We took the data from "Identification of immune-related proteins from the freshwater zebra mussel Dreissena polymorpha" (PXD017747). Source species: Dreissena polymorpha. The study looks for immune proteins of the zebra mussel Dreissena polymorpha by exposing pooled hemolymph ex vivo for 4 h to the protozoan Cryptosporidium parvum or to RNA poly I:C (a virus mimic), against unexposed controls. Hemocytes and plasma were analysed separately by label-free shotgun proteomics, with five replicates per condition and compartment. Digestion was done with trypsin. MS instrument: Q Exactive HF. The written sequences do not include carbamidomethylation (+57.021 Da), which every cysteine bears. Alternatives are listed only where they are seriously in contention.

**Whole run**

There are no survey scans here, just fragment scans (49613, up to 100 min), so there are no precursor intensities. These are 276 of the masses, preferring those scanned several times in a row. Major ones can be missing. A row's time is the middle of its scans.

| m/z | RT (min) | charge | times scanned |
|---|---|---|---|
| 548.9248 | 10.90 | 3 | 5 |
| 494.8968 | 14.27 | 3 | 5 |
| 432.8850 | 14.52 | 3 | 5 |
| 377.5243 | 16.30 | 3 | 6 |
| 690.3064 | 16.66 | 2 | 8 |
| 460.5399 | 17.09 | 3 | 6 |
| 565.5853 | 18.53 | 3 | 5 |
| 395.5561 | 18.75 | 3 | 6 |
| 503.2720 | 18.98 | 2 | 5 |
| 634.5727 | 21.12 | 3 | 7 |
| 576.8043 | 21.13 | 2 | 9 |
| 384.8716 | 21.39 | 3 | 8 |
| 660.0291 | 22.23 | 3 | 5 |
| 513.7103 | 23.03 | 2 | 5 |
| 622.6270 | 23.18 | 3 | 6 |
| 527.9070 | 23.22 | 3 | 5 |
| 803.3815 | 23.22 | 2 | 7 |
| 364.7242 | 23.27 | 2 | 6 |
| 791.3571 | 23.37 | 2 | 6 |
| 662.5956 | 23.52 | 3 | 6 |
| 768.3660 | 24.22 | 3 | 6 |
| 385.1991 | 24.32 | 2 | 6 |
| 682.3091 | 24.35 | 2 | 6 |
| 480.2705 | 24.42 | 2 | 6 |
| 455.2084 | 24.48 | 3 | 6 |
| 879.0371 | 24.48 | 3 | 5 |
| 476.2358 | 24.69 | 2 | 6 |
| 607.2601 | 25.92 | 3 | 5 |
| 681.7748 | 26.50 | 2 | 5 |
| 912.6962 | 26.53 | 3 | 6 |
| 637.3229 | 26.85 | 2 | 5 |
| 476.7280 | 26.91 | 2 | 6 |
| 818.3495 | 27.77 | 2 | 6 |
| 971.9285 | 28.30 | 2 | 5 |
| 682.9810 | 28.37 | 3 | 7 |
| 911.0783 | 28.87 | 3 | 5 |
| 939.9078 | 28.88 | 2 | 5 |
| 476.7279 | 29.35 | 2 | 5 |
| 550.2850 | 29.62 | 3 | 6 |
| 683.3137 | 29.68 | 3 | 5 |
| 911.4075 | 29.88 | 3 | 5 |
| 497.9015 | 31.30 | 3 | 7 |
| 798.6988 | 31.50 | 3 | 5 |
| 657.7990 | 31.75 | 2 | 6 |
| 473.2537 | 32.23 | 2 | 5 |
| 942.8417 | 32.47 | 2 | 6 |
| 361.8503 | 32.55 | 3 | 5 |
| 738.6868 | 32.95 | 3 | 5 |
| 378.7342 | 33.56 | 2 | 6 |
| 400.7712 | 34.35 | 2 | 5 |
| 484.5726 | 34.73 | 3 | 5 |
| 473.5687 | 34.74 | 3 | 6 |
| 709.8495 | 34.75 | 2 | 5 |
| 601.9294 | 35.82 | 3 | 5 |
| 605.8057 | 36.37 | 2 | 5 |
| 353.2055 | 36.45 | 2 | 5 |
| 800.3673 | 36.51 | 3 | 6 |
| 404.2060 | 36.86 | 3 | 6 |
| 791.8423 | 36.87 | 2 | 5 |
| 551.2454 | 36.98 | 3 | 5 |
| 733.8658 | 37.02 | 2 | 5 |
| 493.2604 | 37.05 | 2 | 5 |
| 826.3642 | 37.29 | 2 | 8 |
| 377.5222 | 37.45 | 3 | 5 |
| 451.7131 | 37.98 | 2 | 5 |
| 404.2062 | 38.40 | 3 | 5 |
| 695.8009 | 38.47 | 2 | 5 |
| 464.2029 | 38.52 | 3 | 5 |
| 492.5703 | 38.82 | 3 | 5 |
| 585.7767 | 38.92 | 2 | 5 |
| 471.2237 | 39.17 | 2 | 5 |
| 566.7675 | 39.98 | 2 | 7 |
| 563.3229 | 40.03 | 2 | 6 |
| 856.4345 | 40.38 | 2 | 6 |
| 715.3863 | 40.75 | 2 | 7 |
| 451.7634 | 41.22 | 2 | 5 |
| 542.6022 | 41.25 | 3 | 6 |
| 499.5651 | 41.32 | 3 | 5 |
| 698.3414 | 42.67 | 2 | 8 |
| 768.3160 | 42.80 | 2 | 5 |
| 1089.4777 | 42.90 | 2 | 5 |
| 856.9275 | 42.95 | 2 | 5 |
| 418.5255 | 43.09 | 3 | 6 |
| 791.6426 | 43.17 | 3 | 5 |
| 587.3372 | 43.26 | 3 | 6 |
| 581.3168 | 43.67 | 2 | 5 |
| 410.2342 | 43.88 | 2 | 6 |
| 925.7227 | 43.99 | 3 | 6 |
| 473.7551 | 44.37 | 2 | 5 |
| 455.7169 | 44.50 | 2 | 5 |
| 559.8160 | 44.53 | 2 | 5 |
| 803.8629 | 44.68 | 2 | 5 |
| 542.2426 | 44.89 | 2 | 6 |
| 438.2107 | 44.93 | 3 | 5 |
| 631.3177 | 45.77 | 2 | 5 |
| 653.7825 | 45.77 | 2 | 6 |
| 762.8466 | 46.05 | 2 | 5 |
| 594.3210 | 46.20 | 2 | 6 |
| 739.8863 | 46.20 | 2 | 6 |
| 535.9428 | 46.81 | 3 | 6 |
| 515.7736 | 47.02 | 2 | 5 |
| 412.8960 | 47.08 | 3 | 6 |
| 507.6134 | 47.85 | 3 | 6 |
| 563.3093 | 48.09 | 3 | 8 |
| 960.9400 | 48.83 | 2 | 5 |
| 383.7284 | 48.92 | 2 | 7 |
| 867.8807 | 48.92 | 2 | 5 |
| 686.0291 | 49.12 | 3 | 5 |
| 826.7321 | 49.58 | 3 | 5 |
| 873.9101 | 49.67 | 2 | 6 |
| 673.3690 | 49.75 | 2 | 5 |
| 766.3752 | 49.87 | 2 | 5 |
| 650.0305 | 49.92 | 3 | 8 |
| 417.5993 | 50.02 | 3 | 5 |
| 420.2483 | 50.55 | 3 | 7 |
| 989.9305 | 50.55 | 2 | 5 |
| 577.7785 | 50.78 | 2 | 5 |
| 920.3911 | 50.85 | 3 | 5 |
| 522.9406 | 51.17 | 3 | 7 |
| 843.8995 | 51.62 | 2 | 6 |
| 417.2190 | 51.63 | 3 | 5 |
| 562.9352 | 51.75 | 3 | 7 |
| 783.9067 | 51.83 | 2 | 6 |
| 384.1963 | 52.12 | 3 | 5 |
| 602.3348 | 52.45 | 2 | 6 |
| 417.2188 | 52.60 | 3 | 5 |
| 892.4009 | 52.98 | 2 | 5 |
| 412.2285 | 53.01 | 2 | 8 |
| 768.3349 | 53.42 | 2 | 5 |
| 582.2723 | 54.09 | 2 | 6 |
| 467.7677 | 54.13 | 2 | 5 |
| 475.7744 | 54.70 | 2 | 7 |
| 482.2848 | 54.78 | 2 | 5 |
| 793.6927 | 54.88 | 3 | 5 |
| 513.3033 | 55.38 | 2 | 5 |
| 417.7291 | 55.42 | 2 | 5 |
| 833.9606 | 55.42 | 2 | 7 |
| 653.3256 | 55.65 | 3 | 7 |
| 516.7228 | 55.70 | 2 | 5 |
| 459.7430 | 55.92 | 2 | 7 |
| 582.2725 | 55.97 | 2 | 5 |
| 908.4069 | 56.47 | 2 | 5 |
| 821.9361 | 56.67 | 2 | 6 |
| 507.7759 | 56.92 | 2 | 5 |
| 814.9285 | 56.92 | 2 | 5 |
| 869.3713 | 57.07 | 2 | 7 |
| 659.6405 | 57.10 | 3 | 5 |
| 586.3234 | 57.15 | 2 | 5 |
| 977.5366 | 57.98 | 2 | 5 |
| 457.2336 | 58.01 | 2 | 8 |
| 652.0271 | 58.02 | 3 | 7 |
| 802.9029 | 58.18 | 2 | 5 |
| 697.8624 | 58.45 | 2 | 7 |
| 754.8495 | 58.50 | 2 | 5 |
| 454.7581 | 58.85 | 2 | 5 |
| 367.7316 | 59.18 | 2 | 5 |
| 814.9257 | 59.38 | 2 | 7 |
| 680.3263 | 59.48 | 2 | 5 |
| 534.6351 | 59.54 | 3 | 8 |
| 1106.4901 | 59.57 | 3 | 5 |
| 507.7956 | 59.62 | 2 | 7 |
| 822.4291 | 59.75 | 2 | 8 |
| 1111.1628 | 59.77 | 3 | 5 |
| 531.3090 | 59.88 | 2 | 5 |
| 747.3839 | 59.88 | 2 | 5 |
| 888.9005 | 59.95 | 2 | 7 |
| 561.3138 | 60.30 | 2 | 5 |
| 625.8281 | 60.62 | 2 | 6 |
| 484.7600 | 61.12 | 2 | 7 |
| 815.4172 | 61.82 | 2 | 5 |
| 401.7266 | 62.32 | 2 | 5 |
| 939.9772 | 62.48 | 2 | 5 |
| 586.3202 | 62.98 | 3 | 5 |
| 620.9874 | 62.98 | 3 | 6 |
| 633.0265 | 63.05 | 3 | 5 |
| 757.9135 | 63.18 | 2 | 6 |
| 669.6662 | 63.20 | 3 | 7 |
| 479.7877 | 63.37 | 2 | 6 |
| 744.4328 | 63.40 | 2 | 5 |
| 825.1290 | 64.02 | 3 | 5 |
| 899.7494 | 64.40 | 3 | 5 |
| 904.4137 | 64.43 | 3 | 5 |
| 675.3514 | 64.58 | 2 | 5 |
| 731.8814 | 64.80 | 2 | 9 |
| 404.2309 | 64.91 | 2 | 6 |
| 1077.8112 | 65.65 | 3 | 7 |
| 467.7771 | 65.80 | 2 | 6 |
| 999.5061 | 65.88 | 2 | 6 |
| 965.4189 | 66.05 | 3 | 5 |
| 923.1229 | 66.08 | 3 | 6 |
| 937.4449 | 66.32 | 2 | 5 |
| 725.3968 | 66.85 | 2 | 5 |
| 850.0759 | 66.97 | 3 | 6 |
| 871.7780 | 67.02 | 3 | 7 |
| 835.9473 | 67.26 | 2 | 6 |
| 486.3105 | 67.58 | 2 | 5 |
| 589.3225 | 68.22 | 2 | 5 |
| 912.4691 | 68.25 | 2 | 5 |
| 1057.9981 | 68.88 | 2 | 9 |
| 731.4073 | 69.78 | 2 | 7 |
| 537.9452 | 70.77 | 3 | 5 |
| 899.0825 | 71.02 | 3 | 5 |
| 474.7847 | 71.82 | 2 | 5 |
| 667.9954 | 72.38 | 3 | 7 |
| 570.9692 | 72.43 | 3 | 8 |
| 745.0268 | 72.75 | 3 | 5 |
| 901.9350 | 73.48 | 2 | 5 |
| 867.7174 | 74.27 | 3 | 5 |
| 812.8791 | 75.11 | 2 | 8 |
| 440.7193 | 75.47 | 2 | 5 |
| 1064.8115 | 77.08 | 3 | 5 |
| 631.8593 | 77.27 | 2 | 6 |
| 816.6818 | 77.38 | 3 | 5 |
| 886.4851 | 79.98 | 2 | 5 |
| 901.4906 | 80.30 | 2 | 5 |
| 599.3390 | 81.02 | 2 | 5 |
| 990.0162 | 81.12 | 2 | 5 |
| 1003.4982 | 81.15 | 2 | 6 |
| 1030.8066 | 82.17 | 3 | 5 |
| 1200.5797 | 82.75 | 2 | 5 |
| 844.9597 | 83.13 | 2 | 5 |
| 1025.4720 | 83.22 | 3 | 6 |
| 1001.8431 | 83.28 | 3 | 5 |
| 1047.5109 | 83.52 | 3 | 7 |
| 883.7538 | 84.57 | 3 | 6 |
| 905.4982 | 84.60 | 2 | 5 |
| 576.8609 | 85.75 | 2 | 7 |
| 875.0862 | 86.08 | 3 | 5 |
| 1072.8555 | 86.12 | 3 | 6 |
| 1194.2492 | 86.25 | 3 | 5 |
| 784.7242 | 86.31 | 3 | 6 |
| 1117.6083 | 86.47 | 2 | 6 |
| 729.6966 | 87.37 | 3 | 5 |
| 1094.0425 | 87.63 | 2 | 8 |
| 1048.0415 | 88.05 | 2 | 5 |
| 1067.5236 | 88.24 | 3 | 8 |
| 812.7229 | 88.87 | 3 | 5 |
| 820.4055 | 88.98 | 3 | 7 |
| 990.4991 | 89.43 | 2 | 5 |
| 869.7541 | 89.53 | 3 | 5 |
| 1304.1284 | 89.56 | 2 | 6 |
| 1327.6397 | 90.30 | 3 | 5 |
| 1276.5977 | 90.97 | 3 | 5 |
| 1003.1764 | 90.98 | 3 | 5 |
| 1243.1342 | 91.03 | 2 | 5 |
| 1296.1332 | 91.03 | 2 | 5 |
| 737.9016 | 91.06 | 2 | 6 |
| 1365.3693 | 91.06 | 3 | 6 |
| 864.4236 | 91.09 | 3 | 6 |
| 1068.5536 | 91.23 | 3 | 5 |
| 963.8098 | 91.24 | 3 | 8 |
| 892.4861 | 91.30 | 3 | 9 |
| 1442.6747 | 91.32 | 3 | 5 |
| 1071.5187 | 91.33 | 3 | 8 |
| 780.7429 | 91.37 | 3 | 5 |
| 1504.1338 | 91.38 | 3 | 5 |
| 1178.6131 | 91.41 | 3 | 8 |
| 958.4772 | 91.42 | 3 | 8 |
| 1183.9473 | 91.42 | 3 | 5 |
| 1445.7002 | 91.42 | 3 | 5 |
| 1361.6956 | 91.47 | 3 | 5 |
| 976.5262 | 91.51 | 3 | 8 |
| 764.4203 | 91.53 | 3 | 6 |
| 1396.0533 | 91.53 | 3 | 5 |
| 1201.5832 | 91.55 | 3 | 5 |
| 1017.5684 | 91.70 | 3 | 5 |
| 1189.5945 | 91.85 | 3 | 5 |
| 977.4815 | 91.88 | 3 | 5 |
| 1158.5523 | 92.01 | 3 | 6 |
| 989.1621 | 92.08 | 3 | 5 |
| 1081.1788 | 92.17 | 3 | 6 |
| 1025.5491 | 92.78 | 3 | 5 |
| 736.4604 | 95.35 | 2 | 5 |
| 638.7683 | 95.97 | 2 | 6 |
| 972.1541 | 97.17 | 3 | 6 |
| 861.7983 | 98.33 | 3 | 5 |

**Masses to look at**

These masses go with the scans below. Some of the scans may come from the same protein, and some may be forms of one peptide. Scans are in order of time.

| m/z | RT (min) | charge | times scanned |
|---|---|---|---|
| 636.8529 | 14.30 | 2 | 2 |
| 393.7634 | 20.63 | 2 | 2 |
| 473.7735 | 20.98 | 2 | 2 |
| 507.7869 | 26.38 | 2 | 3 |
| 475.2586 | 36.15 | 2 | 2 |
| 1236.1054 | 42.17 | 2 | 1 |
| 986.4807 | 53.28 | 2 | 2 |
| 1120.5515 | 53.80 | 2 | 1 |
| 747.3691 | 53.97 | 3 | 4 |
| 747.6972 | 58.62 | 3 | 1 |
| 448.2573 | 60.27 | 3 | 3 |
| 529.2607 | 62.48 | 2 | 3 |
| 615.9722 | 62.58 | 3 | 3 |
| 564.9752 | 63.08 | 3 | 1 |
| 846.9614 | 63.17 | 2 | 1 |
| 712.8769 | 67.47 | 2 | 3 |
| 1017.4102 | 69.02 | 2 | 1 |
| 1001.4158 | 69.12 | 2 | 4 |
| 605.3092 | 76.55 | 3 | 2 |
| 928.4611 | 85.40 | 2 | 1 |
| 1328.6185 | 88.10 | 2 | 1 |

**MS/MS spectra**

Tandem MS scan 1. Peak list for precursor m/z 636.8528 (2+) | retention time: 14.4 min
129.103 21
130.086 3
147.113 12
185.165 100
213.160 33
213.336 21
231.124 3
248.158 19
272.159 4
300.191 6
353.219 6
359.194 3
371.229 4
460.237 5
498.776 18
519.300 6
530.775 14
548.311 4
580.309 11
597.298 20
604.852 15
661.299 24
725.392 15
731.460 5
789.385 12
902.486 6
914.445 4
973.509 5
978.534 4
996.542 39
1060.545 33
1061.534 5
Fragment assignments: y1-H2O 129.103, y1-NH3 130.086, y1 147.113, a2 185.165, b2 213.160, y2 248.158, int SAI 272.159, b3 300.191, b4-H2O 353.219, y3-H2O 359.194, b4 371.229, y4-CH4SO 460.237, y9-CH4SO(2+) 498.776, y9(2+) 530.775, y10-CH4SO(2+) 548.311, y10(2+) 580.309, y5-CH4SO 597.298, prec-CH4SO(2+) 604.852, y5 661.299, y6-CH4SO 725.392, b7-H2O 731.460, y6 789.385, y7 902.486, y8 973.509, y9-CH4SO 996.542, y9 1060.545
Ranked matches:
1. LVSAIKHM[+15.9949]ETK: high
Protein: Arginine kinase (DPMN_045310, A0A9D4I1A3)

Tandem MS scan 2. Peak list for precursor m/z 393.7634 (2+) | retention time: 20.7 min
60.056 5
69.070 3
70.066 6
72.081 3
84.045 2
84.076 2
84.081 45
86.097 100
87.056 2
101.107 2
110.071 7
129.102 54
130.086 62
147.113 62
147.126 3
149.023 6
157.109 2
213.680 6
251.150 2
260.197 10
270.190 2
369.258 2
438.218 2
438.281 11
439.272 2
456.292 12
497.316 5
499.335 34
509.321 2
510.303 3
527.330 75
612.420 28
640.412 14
Fragment assignments: V immonium 72.081, K-NH3 immonium 84.081, L/I immonium 86.097, K immonium 101.107, y1-H2O 129.102, y1-NH3 130.086, y1 147.113, y2 260.197, b2 270.190, b3 369.258, b4-H2O 438.281, b4 456.292, a5 499.335, b5-H2O 509.321, b5-NH3 510.303, b5 527.330, a6 612.420, b6 640.412
Ranked matches:
1. RLVSAIK: medium
Protein: Arginine kinase (DPMN_045310, A0A9D4I1A3), if the peptide is right

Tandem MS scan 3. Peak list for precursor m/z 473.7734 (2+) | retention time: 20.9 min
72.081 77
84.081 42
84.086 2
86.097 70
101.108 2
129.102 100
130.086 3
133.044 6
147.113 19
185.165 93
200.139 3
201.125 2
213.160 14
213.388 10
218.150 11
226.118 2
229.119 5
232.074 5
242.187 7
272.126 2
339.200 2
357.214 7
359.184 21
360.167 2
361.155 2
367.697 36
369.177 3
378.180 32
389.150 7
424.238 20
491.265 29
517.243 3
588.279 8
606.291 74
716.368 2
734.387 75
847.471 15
Fragment assignments: V immonium 72.081, K-NH3 immonium 84.081, L/I immonium 86.097, K immonium 101.108, y1-H2O 129.102, y1-NH3 130.086, C(cam) immonium 133.044, y1 147.113, a2 185.165, y2-H2O 200.139, y2-NH3 201.125, b2 213.160, y2 218.150, int DI 229.119, int CA 232.074, int LK 242.187, int LKD 357.214, y6-NH3(2+) 359.184, y3-NH3 361.155, y6(2+) 367.697, y3 378.180, int DIC 389.150, y7(2+) 424.238, y4 491.265, int KDIC 517.243, y5-H2O 588.279, y5 606.291, y6 734.387, y7 847.471
Ranked matches:
1. VLKDICAK: high
Protein: Arginine kinase (DPMN_045310, A0A9D4I1A3)

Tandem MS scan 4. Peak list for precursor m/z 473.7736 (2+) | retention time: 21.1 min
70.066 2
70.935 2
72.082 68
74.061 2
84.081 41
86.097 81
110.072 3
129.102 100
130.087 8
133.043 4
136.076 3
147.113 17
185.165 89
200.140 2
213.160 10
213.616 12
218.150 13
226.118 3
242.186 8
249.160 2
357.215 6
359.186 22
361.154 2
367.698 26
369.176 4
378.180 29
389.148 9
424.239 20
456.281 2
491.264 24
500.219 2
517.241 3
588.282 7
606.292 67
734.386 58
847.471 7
The same precursor as scan 3 and at about the same time. The peaks in common include scan 3's y2, y3, y4, y5, y6, y6(2+), y7 and y7(2+).
Fragment assignments: V immonium 72.082, K-NH3 immonium 84.081, L/I immonium 86.097, y1-H2O 129.102, y1-NH3 130.087, C(cam) immonium 133.043, y1 147.113, a2 185.165, y2-H2O 200.140, b2 213.160, y2 218.150, int LK 242.186, int LKD 357.215, y6-NH3(2+) 359.186, y3-NH3 361.154, y6(2+) 367.698, y3 378.180, int DIC 389.148, y7(2+) 424.239, b4 456.281, y4 491.264, int KDIC 517.241, y5-H2O 588.282, y5 606.292, y6 734.386, y7 847.471
Ranked matches:
1. VLKDICAK: high
Protein: Arginine kinase (DPMN_045310, A0A9D4I1A3)

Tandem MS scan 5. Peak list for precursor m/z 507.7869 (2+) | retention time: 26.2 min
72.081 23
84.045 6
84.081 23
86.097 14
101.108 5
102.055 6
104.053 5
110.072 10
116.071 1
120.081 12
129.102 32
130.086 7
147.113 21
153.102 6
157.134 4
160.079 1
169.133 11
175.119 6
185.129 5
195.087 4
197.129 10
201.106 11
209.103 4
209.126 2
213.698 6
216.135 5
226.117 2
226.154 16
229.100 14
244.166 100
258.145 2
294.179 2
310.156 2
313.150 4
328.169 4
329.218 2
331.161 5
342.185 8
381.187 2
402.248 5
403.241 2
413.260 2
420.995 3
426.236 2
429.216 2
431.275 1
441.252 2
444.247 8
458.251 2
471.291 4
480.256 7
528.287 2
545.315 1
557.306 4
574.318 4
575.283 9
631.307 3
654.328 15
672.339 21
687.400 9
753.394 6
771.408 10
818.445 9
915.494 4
Fragment assignments: V immonium 72.081, K-NH3 immonium 84.081, L/I immonium 86.097, K immonium 101.108, M immonium 104.053, y1-H2O 129.102, y1-NH3 130.086, y1 147.113, a2 169.133, b2 197.129, int PM-CO 201.106, int SK 216.135, y2-H2O 226.154, int PM 229.100, y2 244.166, b3-H2O 310.156, int SKD-H2O 313.150, b3 328.169, int LSK 329.218, int SKD 331.161, int PML 342.185, a4 413.260, int PMLS 429.216, b4 441.252, int LSKD 444.247, y8(2+) 458.251, b5 528.287, y5 574.318, int PMLSKD 672.339, y6 687.400, b7-H2O 753.394, b7 771.408, y7 818.445, y8 915.494
Ranked matches:
1. VPMLSKDPK: high
Protein: Arginine kinase (DPMN_045310, A0A9D4I1A3)

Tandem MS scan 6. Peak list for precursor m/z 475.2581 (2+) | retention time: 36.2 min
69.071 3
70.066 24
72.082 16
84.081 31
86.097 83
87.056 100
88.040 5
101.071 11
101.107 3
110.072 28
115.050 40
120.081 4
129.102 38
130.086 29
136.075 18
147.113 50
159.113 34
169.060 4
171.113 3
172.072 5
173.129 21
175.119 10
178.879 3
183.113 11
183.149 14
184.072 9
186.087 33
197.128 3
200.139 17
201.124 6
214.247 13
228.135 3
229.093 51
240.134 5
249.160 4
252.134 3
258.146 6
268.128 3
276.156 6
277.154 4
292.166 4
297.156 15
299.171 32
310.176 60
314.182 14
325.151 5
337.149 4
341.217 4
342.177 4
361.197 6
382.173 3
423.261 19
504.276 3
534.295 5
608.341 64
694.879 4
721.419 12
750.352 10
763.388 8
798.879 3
Fragment assignments: K-NH3 immonium 84.081, L/I immonium 86.097, a2 87.056, Q immonium 101.071, K immonium 101.107, b2 115.050, y1-H2O 129.102, y1-NH3 130.086, Y immonium 136.075, y1 147.113, int LG 171.113, int GN 172.072, int GQ 186.087, int NL-CO 200.139, int NL 228.135, b3 229.093, int IY-CO 249.160, int IY 277.154, y2-H2O 292.166, int LGQ 299.171, y2 310.176, a4 314.182, b4-NH3 325.151, b4 342.177, b5-NH3 382.173, y3 423.261, y4-NH3 534.295, y5 608.341, y6 721.419
Ranked matches:
1. GGNLGQIYK: high
Protein: Arginine kinase (DPMN_045310, A0A9D4I1A3)

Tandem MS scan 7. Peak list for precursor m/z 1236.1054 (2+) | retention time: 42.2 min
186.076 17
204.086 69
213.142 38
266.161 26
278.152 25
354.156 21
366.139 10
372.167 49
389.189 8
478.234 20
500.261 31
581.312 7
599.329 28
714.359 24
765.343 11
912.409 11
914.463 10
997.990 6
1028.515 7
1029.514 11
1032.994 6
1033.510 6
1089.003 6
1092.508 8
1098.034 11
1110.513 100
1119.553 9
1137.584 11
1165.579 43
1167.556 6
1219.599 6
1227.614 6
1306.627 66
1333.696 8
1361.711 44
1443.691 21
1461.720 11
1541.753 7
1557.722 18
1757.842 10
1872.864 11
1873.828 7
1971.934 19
Fragment assignments: int HK 266.161, y2 278.152, b3-H2O 354.156, b3 372.167, y3-H2O 389.189, y4 478.234, b4 500.261, b5-H2O 581.312, b5 599.329, b6 714.359, y7 765.343, y8 912.409, b8 914.463, b9 1028.515, b19(2+) 1032.994, b20-NH3(2+) 1089.003, y10-H2O 1092.508, y10 1110.513, a10 1137.584, b10 1165.579, prec-NH3(2+) 1227.614, y12 1306.627, a12 1333.696, b12 1361.711, y13 1443.691, y14 1557.722, y16 1757.842, y17 1872.864, y18 1971.934
Ranked matches:
1. AYHKVDSINHPVPTFGTEAEMK: high
Protein: Arginine kinase (DPMN_045310, A0A9D4I1A3)

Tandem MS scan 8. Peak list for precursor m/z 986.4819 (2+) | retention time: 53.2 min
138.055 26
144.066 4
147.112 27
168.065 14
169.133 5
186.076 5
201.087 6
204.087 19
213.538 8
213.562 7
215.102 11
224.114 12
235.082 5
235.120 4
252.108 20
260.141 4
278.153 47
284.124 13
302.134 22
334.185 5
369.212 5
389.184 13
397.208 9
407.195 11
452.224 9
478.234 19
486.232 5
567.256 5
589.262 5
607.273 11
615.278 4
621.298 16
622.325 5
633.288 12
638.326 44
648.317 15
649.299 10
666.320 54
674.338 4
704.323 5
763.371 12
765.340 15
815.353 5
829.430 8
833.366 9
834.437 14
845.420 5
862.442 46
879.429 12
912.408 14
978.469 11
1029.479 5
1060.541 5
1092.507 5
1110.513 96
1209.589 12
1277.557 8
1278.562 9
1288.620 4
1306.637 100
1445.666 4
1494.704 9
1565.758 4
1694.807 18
Against scan 7, the neutral mass is about 499.25 Da lighter. Shared peaks include scan 7's y2, y4, y7, y8, y10 and y12. Shifted by that mass: scan 7's b10 to 666.320 (b6 here).
Fragment assignments: y1 147.112, int EA 201.087, b2 215.102, int NH-CO 224.114, int HP 235.120, int NH 252.108, y2-H2O 260.141, y2 278.153, b3-H2O 284.124, b3 302.134, int HPV 334.185, y3-H2O 389.184, b4-H2O 397.208, y3 407.195, int SINH 452.224, y4 478.234, y5-H2O 589.262, y5 607.273, int PTFGTE 633.288, a6 638.326, b6-H2O 648.317, b6-NH3 649.299, b6 666.320, b13-H2O(2+) 674.338, b7 763.371, y7 765.340, b8-NH3 845.420, b8 862.442, y16(2+) 879.429, y8 912.408, b10 1060.541, y10-H2O 1092.507, y10 1110.513, y11 1209.589, y12-H2O 1288.620, y12 1306.637, b14 1494.704, b15 1565.758, b16 1694.807
Ranked matches:
1. VDSINHPVPTFGTEAEMK: high
Protein: Arginine kinase (DPMN_045310, A0A9D4I1A3)

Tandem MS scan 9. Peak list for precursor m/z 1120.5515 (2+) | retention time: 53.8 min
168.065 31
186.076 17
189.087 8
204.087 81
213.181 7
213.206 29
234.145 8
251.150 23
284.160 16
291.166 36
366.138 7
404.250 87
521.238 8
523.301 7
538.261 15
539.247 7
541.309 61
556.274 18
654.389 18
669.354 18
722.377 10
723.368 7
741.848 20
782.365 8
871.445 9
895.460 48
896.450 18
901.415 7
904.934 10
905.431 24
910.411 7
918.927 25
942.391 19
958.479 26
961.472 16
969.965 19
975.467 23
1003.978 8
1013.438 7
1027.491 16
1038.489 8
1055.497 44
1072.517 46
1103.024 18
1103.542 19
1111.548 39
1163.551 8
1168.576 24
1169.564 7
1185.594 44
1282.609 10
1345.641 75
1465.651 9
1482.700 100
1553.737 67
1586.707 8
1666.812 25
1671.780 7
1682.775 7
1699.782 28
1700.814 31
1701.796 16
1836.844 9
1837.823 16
Fragment assignments: b2 189.087, y2 234.145, int LH 251.150, b3-H2O 284.160, y3 291.166, y4 404.250, y5-H2O 523.301, y5 541.309, b6-H2O 556.274, y6 654.389, b7-H2O 669.354, y13(2+) 741.848, y8 871.445, b9 895.460, b17-NH3(2+) 910.411, b17(2+) 918.927, y9 958.479, y18(2+) 969.965, b18(2+) 975.467, b19(2+) 1003.978, a10 1027.491, b20-H2O(2+) 1038.489, b10 1055.497, y10 1072.517, prec-H2O(2+) 1111.548, b11 1168.576, y11 1185.594, b12 1282.609, y12 1345.641, y13-NH3 1465.651, y13 1482.700, y14 1553.737, b15 1586.707, y15 1666.812, b16-NH3 1682.775, b16 1699.782, b17 1836.844
Ranked matches:
1. TSLNGTLAHCINSGCLHLGSK: high
Protein: Arginine kinase (DPMN_045310, A0A9D4I1A3)

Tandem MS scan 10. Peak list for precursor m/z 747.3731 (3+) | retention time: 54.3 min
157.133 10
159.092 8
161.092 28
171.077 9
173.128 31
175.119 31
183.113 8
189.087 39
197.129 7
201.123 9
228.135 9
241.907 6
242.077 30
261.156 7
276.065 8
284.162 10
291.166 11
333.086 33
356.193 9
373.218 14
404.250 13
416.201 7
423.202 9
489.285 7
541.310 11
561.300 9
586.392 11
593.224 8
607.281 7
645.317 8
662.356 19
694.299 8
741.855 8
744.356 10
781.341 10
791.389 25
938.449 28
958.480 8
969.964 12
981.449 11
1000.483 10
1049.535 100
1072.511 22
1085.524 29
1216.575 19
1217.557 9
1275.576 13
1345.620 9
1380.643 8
Same neutral mass as scan 9, in a different charge state and at about the same time. Shared peaks include that scan's y3, y4, y5, y9, y10, y12, y13(2+) and y18(2+).
Fragment assignments: a2 161.092, b2-H2O 171.077, b2 189.087, b3-H2O 284.162, y3 291.166, y4 404.250, y5 541.310, y13(2+) 741.855, y9 958.480, y18(2+) 969.964, y10 1072.511, y12 1345.620
Ranked matches:
1. TSLNGTLAHCINSGCLHLGSK: fairly high
Protein: Arginine kinase (DPMN_045310, A0A9D4I1A3)

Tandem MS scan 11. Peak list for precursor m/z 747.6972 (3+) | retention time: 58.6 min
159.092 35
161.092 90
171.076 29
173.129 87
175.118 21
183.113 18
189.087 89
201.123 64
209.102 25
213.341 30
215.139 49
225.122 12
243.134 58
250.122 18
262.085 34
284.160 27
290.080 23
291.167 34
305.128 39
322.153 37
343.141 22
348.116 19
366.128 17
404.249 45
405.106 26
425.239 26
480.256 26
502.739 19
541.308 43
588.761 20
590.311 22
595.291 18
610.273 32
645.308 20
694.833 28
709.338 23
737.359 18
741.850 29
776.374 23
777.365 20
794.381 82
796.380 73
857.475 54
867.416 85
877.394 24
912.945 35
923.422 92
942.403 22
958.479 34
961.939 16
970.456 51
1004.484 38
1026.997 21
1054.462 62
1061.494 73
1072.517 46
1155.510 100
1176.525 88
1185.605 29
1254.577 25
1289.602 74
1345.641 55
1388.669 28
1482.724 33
Relative to scan 10, the neutral mass is about 0.97 Da heavier. The peaks in common include that scan's b2, y3, y4, y5, y9, y10, y12 and y13(2+). Shifted by that mass, divided by the ion's charge: that scan's y18(2+) to 970.456.
Fragment assignments: a2 161.092, b2-H2O 171.076, b2 189.087, b3-H2O 284.160, y3 291.167, y4 404.249, y5 541.308, y13(2+) 741.850, y14(2+) 777.365, y17(2+) 912.945, y9 958.479, y18-NH3(2+) 961.939, y18(2+) 970.456, b19(2+) 1004.484, y19(2+) 1026.997, y10 1072.517, y11 1185.605, y12 1345.641
Ranked matches:
1. TSLN[+0.9840]GTLAHCINSGCLHLGSK: high
Protein: Arginine kinase (DPMN_045310, A0A9D4I1A3)

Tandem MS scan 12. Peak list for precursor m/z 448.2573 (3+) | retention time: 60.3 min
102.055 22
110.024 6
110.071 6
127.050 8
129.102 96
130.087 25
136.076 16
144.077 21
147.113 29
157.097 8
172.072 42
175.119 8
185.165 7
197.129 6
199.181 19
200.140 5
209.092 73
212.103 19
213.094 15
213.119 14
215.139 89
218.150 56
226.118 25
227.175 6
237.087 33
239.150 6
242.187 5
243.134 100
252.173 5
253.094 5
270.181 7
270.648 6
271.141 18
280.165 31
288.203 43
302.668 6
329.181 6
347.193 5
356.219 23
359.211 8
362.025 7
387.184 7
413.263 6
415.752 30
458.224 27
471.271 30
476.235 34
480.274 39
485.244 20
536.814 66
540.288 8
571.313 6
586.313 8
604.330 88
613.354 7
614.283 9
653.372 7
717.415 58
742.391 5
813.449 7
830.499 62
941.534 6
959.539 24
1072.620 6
Fragment assignments: E immonium 102.055, y1-H2O 129.102, y1-NH3 130.087, a2 144.077, y1 147.113, int GV 157.097, b2 172.072, int II-CO 199.181, y2-H2O 200.140, int LE-CO 215.139, y2 218.150, int II 227.175, int IK 242.187, int LE 243.134, int GVL 270.181, b3 271.141, y5(2+) 302.668, y3-H2O 329.181, y3 347.193, int LEI 356.219, y6(2+) 359.211, int KEE 387.184, y7(2+) 415.752, y4-H2O 458.224, y8-H2O(2+) 471.271, y4 476.235, y8(2+) 480.274, y9(2+) 536.814, y5 604.330, y6 717.415, y7 830.499, y8-H2O 941.534, y8 959.539, y9 1072.620
Ranked matches:
1. NGVLEIIKEEAK: high
Protein: Arginine kinase (DPMN_045310, A0A9D4I1A3)

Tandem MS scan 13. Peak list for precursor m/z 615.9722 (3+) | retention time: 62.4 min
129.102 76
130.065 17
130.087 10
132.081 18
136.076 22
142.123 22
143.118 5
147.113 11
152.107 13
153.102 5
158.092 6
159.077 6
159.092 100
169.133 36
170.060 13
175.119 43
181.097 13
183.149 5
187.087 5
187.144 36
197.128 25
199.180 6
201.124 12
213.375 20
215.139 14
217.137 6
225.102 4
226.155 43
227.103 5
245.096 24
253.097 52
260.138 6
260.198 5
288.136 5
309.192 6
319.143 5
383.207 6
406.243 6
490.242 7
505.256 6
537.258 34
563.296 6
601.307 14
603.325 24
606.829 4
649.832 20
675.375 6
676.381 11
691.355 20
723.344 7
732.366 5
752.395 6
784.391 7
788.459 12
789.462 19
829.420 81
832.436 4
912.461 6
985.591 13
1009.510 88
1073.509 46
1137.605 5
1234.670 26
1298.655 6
Fragment assignments: y1-NH3 158.092, W immonium 159.092, y1 175.119, a2 187.144, b2-H2O 197.128, b2 215.139, b3-H2O 383.207, y3 490.242, y8-CH4SO(2+) 505.256, y8(2+) 537.258, y9(2+) 601.307, y4 603.325, y10(2+) 649.832, y11-CH4SO(2+) 691.355, y11(2+) 723.344, y5 732.366, y6 829.420, y7-CH4SO 912.461, y8-CH4SO 1009.510, y8 1073.509, y9-CH4SO 1137.605, y10 1298.655
Ranked matches:
1. LTWM[+15.9949]PKPM[+15.9949]PELWER: high
Protein: Arginine kinase (DPMN_045310, A0A9D4I1A3)

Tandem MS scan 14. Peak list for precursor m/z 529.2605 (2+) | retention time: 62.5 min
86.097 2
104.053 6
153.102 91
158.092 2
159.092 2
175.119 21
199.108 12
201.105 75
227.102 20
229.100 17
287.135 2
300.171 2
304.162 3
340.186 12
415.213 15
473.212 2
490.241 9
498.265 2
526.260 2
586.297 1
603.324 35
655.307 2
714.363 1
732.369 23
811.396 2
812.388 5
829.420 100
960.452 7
Compared with scan 13, the neutral mass is about 788.39 Da lighter. Shared peaks include that scan's y1, y3, y4, y5 and y6.
Fragment assignments: L/I immonium 86.097, M immonium 104.053, y1-NH3 158.092, W immonium 159.092, y1 175.119, int PE-CO 199.108, a2 201.105, int PE 227.102, b2 229.100, y2-NH3 287.135, int LW 300.171, y2 304.162, int PEL 340.186, y6(2+) 415.213, y3-NH3 473.212, y3 490.241, y4-NH3 586.297, y4 603.324, int PELWE 655.307, y5-H2O 714.363, y5 732.369, y6-NH3 812.388, y6 829.420, y7 960.452
Ranked matches:
1. PMPELWER: high
Protein: Arginine kinase (DPMN_045310, A0A9D4I1A3)

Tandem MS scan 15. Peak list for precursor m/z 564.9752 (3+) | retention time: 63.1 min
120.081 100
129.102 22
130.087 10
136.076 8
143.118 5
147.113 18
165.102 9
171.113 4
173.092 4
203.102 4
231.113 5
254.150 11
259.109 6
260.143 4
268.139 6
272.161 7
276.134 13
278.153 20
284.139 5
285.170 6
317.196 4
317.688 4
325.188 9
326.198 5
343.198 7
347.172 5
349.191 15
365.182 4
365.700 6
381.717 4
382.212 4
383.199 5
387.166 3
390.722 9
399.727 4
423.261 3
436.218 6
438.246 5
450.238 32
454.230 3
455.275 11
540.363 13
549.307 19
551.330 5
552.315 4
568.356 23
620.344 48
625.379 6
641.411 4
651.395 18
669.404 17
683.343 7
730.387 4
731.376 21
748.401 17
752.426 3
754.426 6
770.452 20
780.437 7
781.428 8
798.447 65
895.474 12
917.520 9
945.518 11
Fragment assignments: F immonium 120.081, y1-H2O 129.102, y1-NH3 130.087, int LG-CO 143.118, y1 147.113, int LG 171.113, int TA 173.092, int GLT-H2O 254.150, y2-H2O 260.143, b2-NH3 268.139, int GLT 272.161, int FQ 276.134, y2 278.153, b2 285.170, b6-H2O(2+) 326.198, int AVTA 343.198, int FQA 347.172, y3 349.191, y7-H2O(2+) 365.700, b7-H2O(2+) 390.722, b7(2+) 399.727, b4-NH3 438.246, y4 450.238, b4 455.275, a5 540.363, y5 549.307, b5-NH3 551.330, b5 568.356, y6 620.344, a6 641.411, b6-H2O 651.395, b6 669.404, y7-H2O 730.387, y7-NH3 731.376, y7 748.401, a7 770.452, b7-H2O 780.437, b7-NH3 781.428, b7 798.447, y8 895.474, a8 917.520, b8 945.518
Ranked matches:
1. QRLGLTEFQAVTAMK: high
Protein: Arginine kinase (DPMN_045310, A0A9D4I1A3)

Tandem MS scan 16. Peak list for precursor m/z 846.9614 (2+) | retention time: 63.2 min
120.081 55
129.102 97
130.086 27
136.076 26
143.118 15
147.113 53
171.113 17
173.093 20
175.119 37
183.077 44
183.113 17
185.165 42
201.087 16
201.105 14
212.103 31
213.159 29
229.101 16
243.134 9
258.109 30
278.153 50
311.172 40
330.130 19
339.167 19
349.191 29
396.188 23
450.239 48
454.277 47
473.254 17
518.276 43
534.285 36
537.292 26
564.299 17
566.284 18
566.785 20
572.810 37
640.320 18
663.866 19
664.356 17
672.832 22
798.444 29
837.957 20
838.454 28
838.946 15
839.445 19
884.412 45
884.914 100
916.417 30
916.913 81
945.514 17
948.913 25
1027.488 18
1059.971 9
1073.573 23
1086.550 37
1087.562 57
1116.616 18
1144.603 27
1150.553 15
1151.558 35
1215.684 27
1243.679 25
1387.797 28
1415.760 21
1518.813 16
Same neutral mass as scan 15, in a different charge state and at about the same time. Recurring here: that scan's b7, b8, y1, y2, y3 and y4.
Fragment assignments: F immonium 120.081, y1-H2O 129.102, y1-NH3 130.086, y1 147.113, y2 278.153, y3 349.191, y4 450.239, b9(2+) 537.292, b10-NH3(2+) 564.299, b10(2+) 572.810, b12-H2O(2+) 663.866, b12-NH3(2+) 664.356, b7 798.444, prec-H2O(2+) 837.957, prec-NH3(2+) 838.454, b8 945.514, b9 1073.573, a10 1116.616, b10 1144.603, a11 1215.684, b11 1243.679, b13 1415.760
Ranked matches:
1. QRLGLTEFQAVTAMK: high
Protein: Arginine kinase (DPMN_045310, A0A9D4I1A3)

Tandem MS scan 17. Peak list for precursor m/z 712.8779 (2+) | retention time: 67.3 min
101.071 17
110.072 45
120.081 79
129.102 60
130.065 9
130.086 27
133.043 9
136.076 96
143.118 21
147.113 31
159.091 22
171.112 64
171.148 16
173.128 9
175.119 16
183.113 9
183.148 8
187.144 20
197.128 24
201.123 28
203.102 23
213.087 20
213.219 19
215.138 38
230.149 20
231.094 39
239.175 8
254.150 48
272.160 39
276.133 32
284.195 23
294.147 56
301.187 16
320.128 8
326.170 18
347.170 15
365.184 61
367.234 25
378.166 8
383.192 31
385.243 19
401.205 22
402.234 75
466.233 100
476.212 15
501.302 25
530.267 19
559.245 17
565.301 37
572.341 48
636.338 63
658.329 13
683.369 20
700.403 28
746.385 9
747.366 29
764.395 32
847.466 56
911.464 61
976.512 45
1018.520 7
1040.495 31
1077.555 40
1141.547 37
Fragment assignments: Q immonium 101.071, F immonium 120.081, y1-H2O 129.102, y1-NH3 130.086, a2 143.118, y1 147.113, b2 171.112, int VT-CO 173.128, int VT-H2O 183.113, int LT-CO 187.144, int LT-H2O 197.128, int VT 201.123, int TE-CO 203.102, int TE-H2O 213.087, int LT 215.138, y2-CH4SO 230.149, int TE 231.094, int GLT-H2O 254.150, int GLT 272.160, int FQ 276.133, b3 284.195, y2 294.147, y3-CH4SO 301.187, int TAM[+15.9949] 320.128, int FQA 347.170, y3 365.184, b4-H2O 367.234, int TEF 378.166, b4 385.243, int GLTE 401.205, y4-CH4SO 402.234, y4 466.233, int EFQA 476.212, y5-CH4SO 501.302, y5 565.301, y6-CH4SO 572.341, y6 636.338, y7-H2O 746.385, y7-NH3 747.366, y7 764.395, y8-CH4SO 847.466, y8 911.464, y9-CH4SO 976.512, y9 1040.495, y10-CH4SO 1077.555, y10 1141.547
Ranked matches:
1. LGLTEFQAVTAM[+15.9949]K: high
Protein: Arginine kinase (DPMN_045310, A0A9D4I1A3)

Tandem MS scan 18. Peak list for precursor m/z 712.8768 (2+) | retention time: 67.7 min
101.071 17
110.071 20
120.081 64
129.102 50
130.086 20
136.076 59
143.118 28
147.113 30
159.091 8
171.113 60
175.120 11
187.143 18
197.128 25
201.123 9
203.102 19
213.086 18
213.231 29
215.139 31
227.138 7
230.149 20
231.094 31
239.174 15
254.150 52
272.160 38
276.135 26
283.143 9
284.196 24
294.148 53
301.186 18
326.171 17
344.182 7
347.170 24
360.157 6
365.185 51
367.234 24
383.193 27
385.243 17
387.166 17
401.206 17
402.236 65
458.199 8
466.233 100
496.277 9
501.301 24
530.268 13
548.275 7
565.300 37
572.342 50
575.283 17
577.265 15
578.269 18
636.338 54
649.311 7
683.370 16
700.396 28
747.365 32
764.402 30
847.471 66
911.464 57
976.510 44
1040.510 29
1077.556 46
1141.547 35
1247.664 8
The same precursor as scan 17 and at about the same time. Recurring here: scan 17's y3, y4, y5, y6, y7, y8, y9 and y10.
Fragment assignments: Q immonium 101.071, F immonium 120.081, y1-H2O 129.102, y1-NH3 130.086, a2 143.118, y1 147.113, b2 171.113, int LT-CO 187.143, int LT-H2O 197.128, int VT 201.123, int LT 215.139, y2-CH4SO 230.149, int GLT-H2O 254.150, int GLT 272.160, y2-H2O 276.135, b3 284.196, y2 294.148, y3-CH4SO 301.186, int LTE-H2O 326.171, int LTE 344.182, int FQA 347.170, y3 365.185, b4-H2O 367.234, b4 385.243, int GLTE 401.206, y4-CH4SO 402.236, y4 466.233, b5-H2O 496.277, y5-CH4SO 501.301, y5-NH3 548.275, y5 565.300, y6-CH4SO 572.342, y6 636.338, y7-CH4SO 700.396, y7-NH3 747.365, y7 764.402, y8-CH4SO 847.471, y8 911.464, y9-CH4SO 976.510, y9 1040.510, y10-CH4SO 1077.556, y10 1141.547, y12-CH4SO 1247.664
Ranked matches:
1. LGLTEFQAVTAM[+15.9949]K: high
Protein: Arginine kinase (DPMN_045310, A0A9D4I1A3)

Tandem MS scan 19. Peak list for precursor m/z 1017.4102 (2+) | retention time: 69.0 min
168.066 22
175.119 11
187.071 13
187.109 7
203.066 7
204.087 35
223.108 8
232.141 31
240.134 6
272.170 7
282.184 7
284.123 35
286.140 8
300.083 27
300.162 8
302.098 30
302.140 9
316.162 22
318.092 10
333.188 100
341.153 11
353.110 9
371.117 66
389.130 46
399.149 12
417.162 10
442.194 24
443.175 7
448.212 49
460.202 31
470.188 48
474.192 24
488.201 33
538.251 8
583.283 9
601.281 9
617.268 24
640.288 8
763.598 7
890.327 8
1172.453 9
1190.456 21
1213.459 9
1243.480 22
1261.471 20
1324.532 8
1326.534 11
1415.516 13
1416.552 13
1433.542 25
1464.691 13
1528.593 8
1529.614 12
Fragment assignments: y1 175.119, b2 187.071, int SV 187.109, int DS 203.066, y2 232.141, int LGD 286.140, int DDS-H2O 300.083, b3 302.098, y3-NH3 316.162, int DDS 318.092, y3 333.188, b4-H2O 371.117, b4 389.130, int DDSV 417.162, y4 448.212, a5 460.202, b5-H2O 470.188, b5 488.201, b6 601.281, b7-H2O 640.288, y10-H2O 1172.453, y10 1190.456, y11-H2O 1243.480, y13-H2O 1415.516, y13 1433.542, y14-NH3 1529.614
Ranked matches:
1. ADDSVLGDAGGYSCW[+31.9898]DTGR: medium
Protein: Arginine kinase (DPMN_045310, A0A9D4I1A3), if the peptide is right

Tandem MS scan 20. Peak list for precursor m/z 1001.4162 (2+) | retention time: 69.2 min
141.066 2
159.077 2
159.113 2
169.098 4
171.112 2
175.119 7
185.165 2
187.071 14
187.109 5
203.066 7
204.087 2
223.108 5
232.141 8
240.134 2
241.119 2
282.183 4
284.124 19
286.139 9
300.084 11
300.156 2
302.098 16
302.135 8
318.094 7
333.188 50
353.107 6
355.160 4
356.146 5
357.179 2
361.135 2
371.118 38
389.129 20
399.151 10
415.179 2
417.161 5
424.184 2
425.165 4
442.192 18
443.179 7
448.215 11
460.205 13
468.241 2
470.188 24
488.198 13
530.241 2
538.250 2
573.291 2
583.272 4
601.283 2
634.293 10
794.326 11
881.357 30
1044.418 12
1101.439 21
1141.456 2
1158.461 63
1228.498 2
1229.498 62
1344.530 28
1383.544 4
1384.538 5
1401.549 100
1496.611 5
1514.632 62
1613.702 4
Fragment assignments: a2 159.077, int SV-CO 159.113, int SV-H2O 169.098, int LG 171.112, y1 175.119, b2 187.071, int SV 187.109, int DS 203.066, y2 232.141, int DSV-H2O 284.124, int LGD 286.139, int DDS-H2O 300.084, b3 302.098, int DSV 302.135, int DDS 318.094, y3 333.188, int LGDA 357.179, a4 361.135, b4-H2O 371.118, b4 389.129, int DDSV 417.161, y4 448.215, a5 460.205, b5-H2O 470.188, b5 488.198, a6 573.291, b6-H2O 583.272, b6 601.283, y5 634.293, y6 794.326, y7 881.357, y8 1044.418, y9 1101.439, y10 1158.461, y11 1229.498, y12 1344.530, y13-H2O 1383.544, y13-H2O 13C 1384.538, y13 1401.549, y14-H2O 1496.611, y14 1514.632, y15 1613.702
Ranked matches:
1. ADDSVLGDAGGYSCWDTGR: high
Protein: Arginine kinase (DPMN_045310, A0A9D4I1A3)

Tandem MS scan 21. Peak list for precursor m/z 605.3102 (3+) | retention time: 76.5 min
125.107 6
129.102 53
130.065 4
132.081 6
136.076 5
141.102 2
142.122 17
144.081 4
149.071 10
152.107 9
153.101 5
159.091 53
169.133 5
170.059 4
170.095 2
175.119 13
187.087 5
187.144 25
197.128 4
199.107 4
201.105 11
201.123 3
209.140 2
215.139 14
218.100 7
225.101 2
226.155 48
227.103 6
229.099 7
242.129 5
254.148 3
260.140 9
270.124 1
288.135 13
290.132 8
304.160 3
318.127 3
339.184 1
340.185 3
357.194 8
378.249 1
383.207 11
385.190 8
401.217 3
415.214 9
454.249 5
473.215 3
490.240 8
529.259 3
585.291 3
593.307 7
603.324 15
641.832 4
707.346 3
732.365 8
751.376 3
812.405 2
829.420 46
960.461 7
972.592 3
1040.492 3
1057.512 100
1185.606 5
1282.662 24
Compared with scan 13, this peptide measures about 31.99 Da lighter. The peaks in common include that scan's b2, y1, y3, y4, y5 and y6. Moved by the same mass, divided by the ion's charge: scan 13's y11(2+) to 707.346.
Fragment assignments: W immonium 159.091, y1 175.119, a2 187.144, b2-H2O 197.128, int PE-CO 199.107, int MP-CO 201.105, b2 215.139, int PK 226.155, int PE 227.103, int MP 229.099, int TW-CO 260.140, int TW-H2O 270.124, int TW 288.135, int WM-CO 290.132, y2 304.160, int WM 318.127, int PEL 340.185, int MPK 357.194, b3-H2O 383.207, b3 401.217, y6(2+) 415.214, int MPKP 454.249, y3-NH3 473.215, y3 490.240, y8(2+) 529.259, y9(2+) 593.307, y4 603.324, y10(2+) 641.832, y11(2+) 707.346, y5 732.365, y6 829.420, y7 960.461, y8-NH3 1040.492, y8 1057.512, y9 1185.606, y10 1282.662
Ranked matches:
1. LTWMPKPMPELWER: high
Protein: Arginine kinase (DPMN_045310, A0A9D4I1A3)

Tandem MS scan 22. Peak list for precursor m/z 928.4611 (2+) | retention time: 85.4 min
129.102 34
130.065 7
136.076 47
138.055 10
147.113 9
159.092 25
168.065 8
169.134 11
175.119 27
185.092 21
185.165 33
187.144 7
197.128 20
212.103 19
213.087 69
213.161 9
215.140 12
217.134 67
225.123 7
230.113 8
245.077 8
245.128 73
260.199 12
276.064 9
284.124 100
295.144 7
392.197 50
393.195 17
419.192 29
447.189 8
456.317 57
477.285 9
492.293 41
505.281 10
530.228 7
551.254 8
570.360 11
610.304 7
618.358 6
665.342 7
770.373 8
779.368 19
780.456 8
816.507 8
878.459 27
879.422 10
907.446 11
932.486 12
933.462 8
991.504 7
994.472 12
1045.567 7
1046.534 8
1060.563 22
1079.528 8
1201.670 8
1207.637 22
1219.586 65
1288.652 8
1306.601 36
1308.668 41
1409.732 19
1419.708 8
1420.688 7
Fragment assignments: y1-H2O 129.102, Y immonium 136.076, y1 147.113, a2 185.092, b2 213.087, y2 260.199, b3 284.124, a4 419.192, b4 447.189, y4 456.317, b5-H2O 530.228, y5 570.360, y7 816.507, y9 1060.563, y10 1207.637, y11 1308.668, y12 1409.732
Ranked matches:
1. PDAYTTFEDVFNPVIK: high
Protein: Arginine kinase (DPMN_045310, A0A9D4I1A3)

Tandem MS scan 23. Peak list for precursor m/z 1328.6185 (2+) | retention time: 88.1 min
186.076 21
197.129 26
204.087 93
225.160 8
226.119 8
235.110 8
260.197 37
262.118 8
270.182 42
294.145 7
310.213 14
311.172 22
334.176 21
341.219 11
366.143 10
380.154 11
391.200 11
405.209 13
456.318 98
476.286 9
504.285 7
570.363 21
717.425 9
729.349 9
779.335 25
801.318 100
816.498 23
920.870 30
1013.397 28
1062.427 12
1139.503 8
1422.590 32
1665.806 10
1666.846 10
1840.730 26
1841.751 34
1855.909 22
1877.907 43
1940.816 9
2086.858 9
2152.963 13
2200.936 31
Fragment assignments: int PV 197.129, y2 260.197, int FN 262.118, b3 270.182, int PVI 310.213, int NPV 311.172, int GIY 334.176, y4 456.318, a5 476.286, b5 504.285, y5 570.363, y6 717.425, b7 801.318, y7 816.498, b9 1013.397, b16 1840.730, y16 1855.909, b18 2086.858, y18 2152.963, b19 2200.936
Ranked matches:
1. VGIYACDPDAYTTFEDVFNPVIK with a sodium ion in place of a proton (+21.982 Da) (unlocalised): low
Protein: Arginine kinase (DPMN_045310, A0A9D4I1A3), if the peptide is right

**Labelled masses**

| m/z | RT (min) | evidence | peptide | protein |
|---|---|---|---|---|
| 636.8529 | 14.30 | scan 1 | LVSAIKHM[+15.9949]ETK | Arginine kinase (A0A9D4I1A3) |
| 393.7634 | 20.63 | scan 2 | RLVSAIK (uncertain) | Arginine kinase (A0A9D4I1A3), if the peptide is right |
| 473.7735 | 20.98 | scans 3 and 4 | VLKDICAK | Arginine kinase (A0A9D4I1A3) |
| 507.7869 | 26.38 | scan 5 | VPMLSKDPK | Arginine kinase (A0A9D4I1A3) |
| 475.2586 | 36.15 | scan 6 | GGNLGQIYK | Arginine kinase (A0A9D4I1A3) |
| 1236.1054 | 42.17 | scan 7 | AYHKVDSINHPVPTFGTEAEMK | Arginine kinase (A0A9D4I1A3) |
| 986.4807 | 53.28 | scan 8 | VDSINHPVPTFGTEAEMK | Arginine kinase (A0A9D4I1A3) |
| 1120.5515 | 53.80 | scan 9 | TSLNGTLAHCINSGCLHLGSK | Arginine kinase (A0A9D4I1A3) |
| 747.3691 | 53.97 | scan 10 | TSLNGTLAHCINSGCLHLGSK | Arginine kinase (A0A9D4I1A3) |
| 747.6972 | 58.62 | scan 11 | TSLN[+0.9840]GTLAHCINSGCLHLGSK | Arginine kinase (A0A9D4I1A3) |
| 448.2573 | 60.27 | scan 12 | NGVLEIIKEEAK | Arginine kinase (A0A9D4I1A3) |
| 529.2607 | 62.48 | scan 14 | PMPELWER | Arginine kinase (A0A9D4I1A3) |
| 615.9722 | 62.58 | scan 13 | LTWM[+15.9949]PKPM[+15.9949]PELWER | Arginine kinase (A0A9D4I1A3) |
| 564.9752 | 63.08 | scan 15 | QRLGLTEFQAVTAMK | Arginine kinase (A0A9D4I1A3) |
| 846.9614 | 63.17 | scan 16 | QRLGLTEFQAVTAMK | Arginine kinase (A0A9D4I1A3) |
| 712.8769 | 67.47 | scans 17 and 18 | LGLTEFQAVTAM[+15.9949]K | Arginine kinase (A0A9D4I1A3) |
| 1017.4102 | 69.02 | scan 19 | ADDSVLGDAGGYSCW[+31.9898]DTGR (uncertain) | Arginine kinase (A0A9D4I1A3), if the peptide is right |
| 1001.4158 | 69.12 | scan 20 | ADDSVLGDAGGYSCWDTGR | Arginine kinase (A0A9D4I1A3) |
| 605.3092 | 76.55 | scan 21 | LTWMPKPMPELWER | Arginine kinase (A0A9D4I1A3) |
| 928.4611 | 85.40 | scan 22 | PDAYTTFEDVFNPVIK | Arginine kinase (A0A9D4I1A3) |
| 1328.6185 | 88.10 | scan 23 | VGIYACDPDAYTTFEDVFNPVIK and a sodium ion in place of a proton (+21.982 Da), position not fixed by the fragments (only a guess) | Arginine kinase (A0A9D4I1A3), if the peptide is right |

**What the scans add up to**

- Scans 1, 3, 4, 5, 6, 7, 8, 9, 10, 11, 12, 13, 14, 15, 16, 17, 18, 20, 21 and 22: 14 peptides of Arginine kinase (DPMN_045310, A0A9D4I1A3). These scans cover residues 243-261, 289-297, 299-309, 340-356, 382-422, 449-469 and 477-514 of its 765 residues. Scans 2, 19 and 23 may belong here too.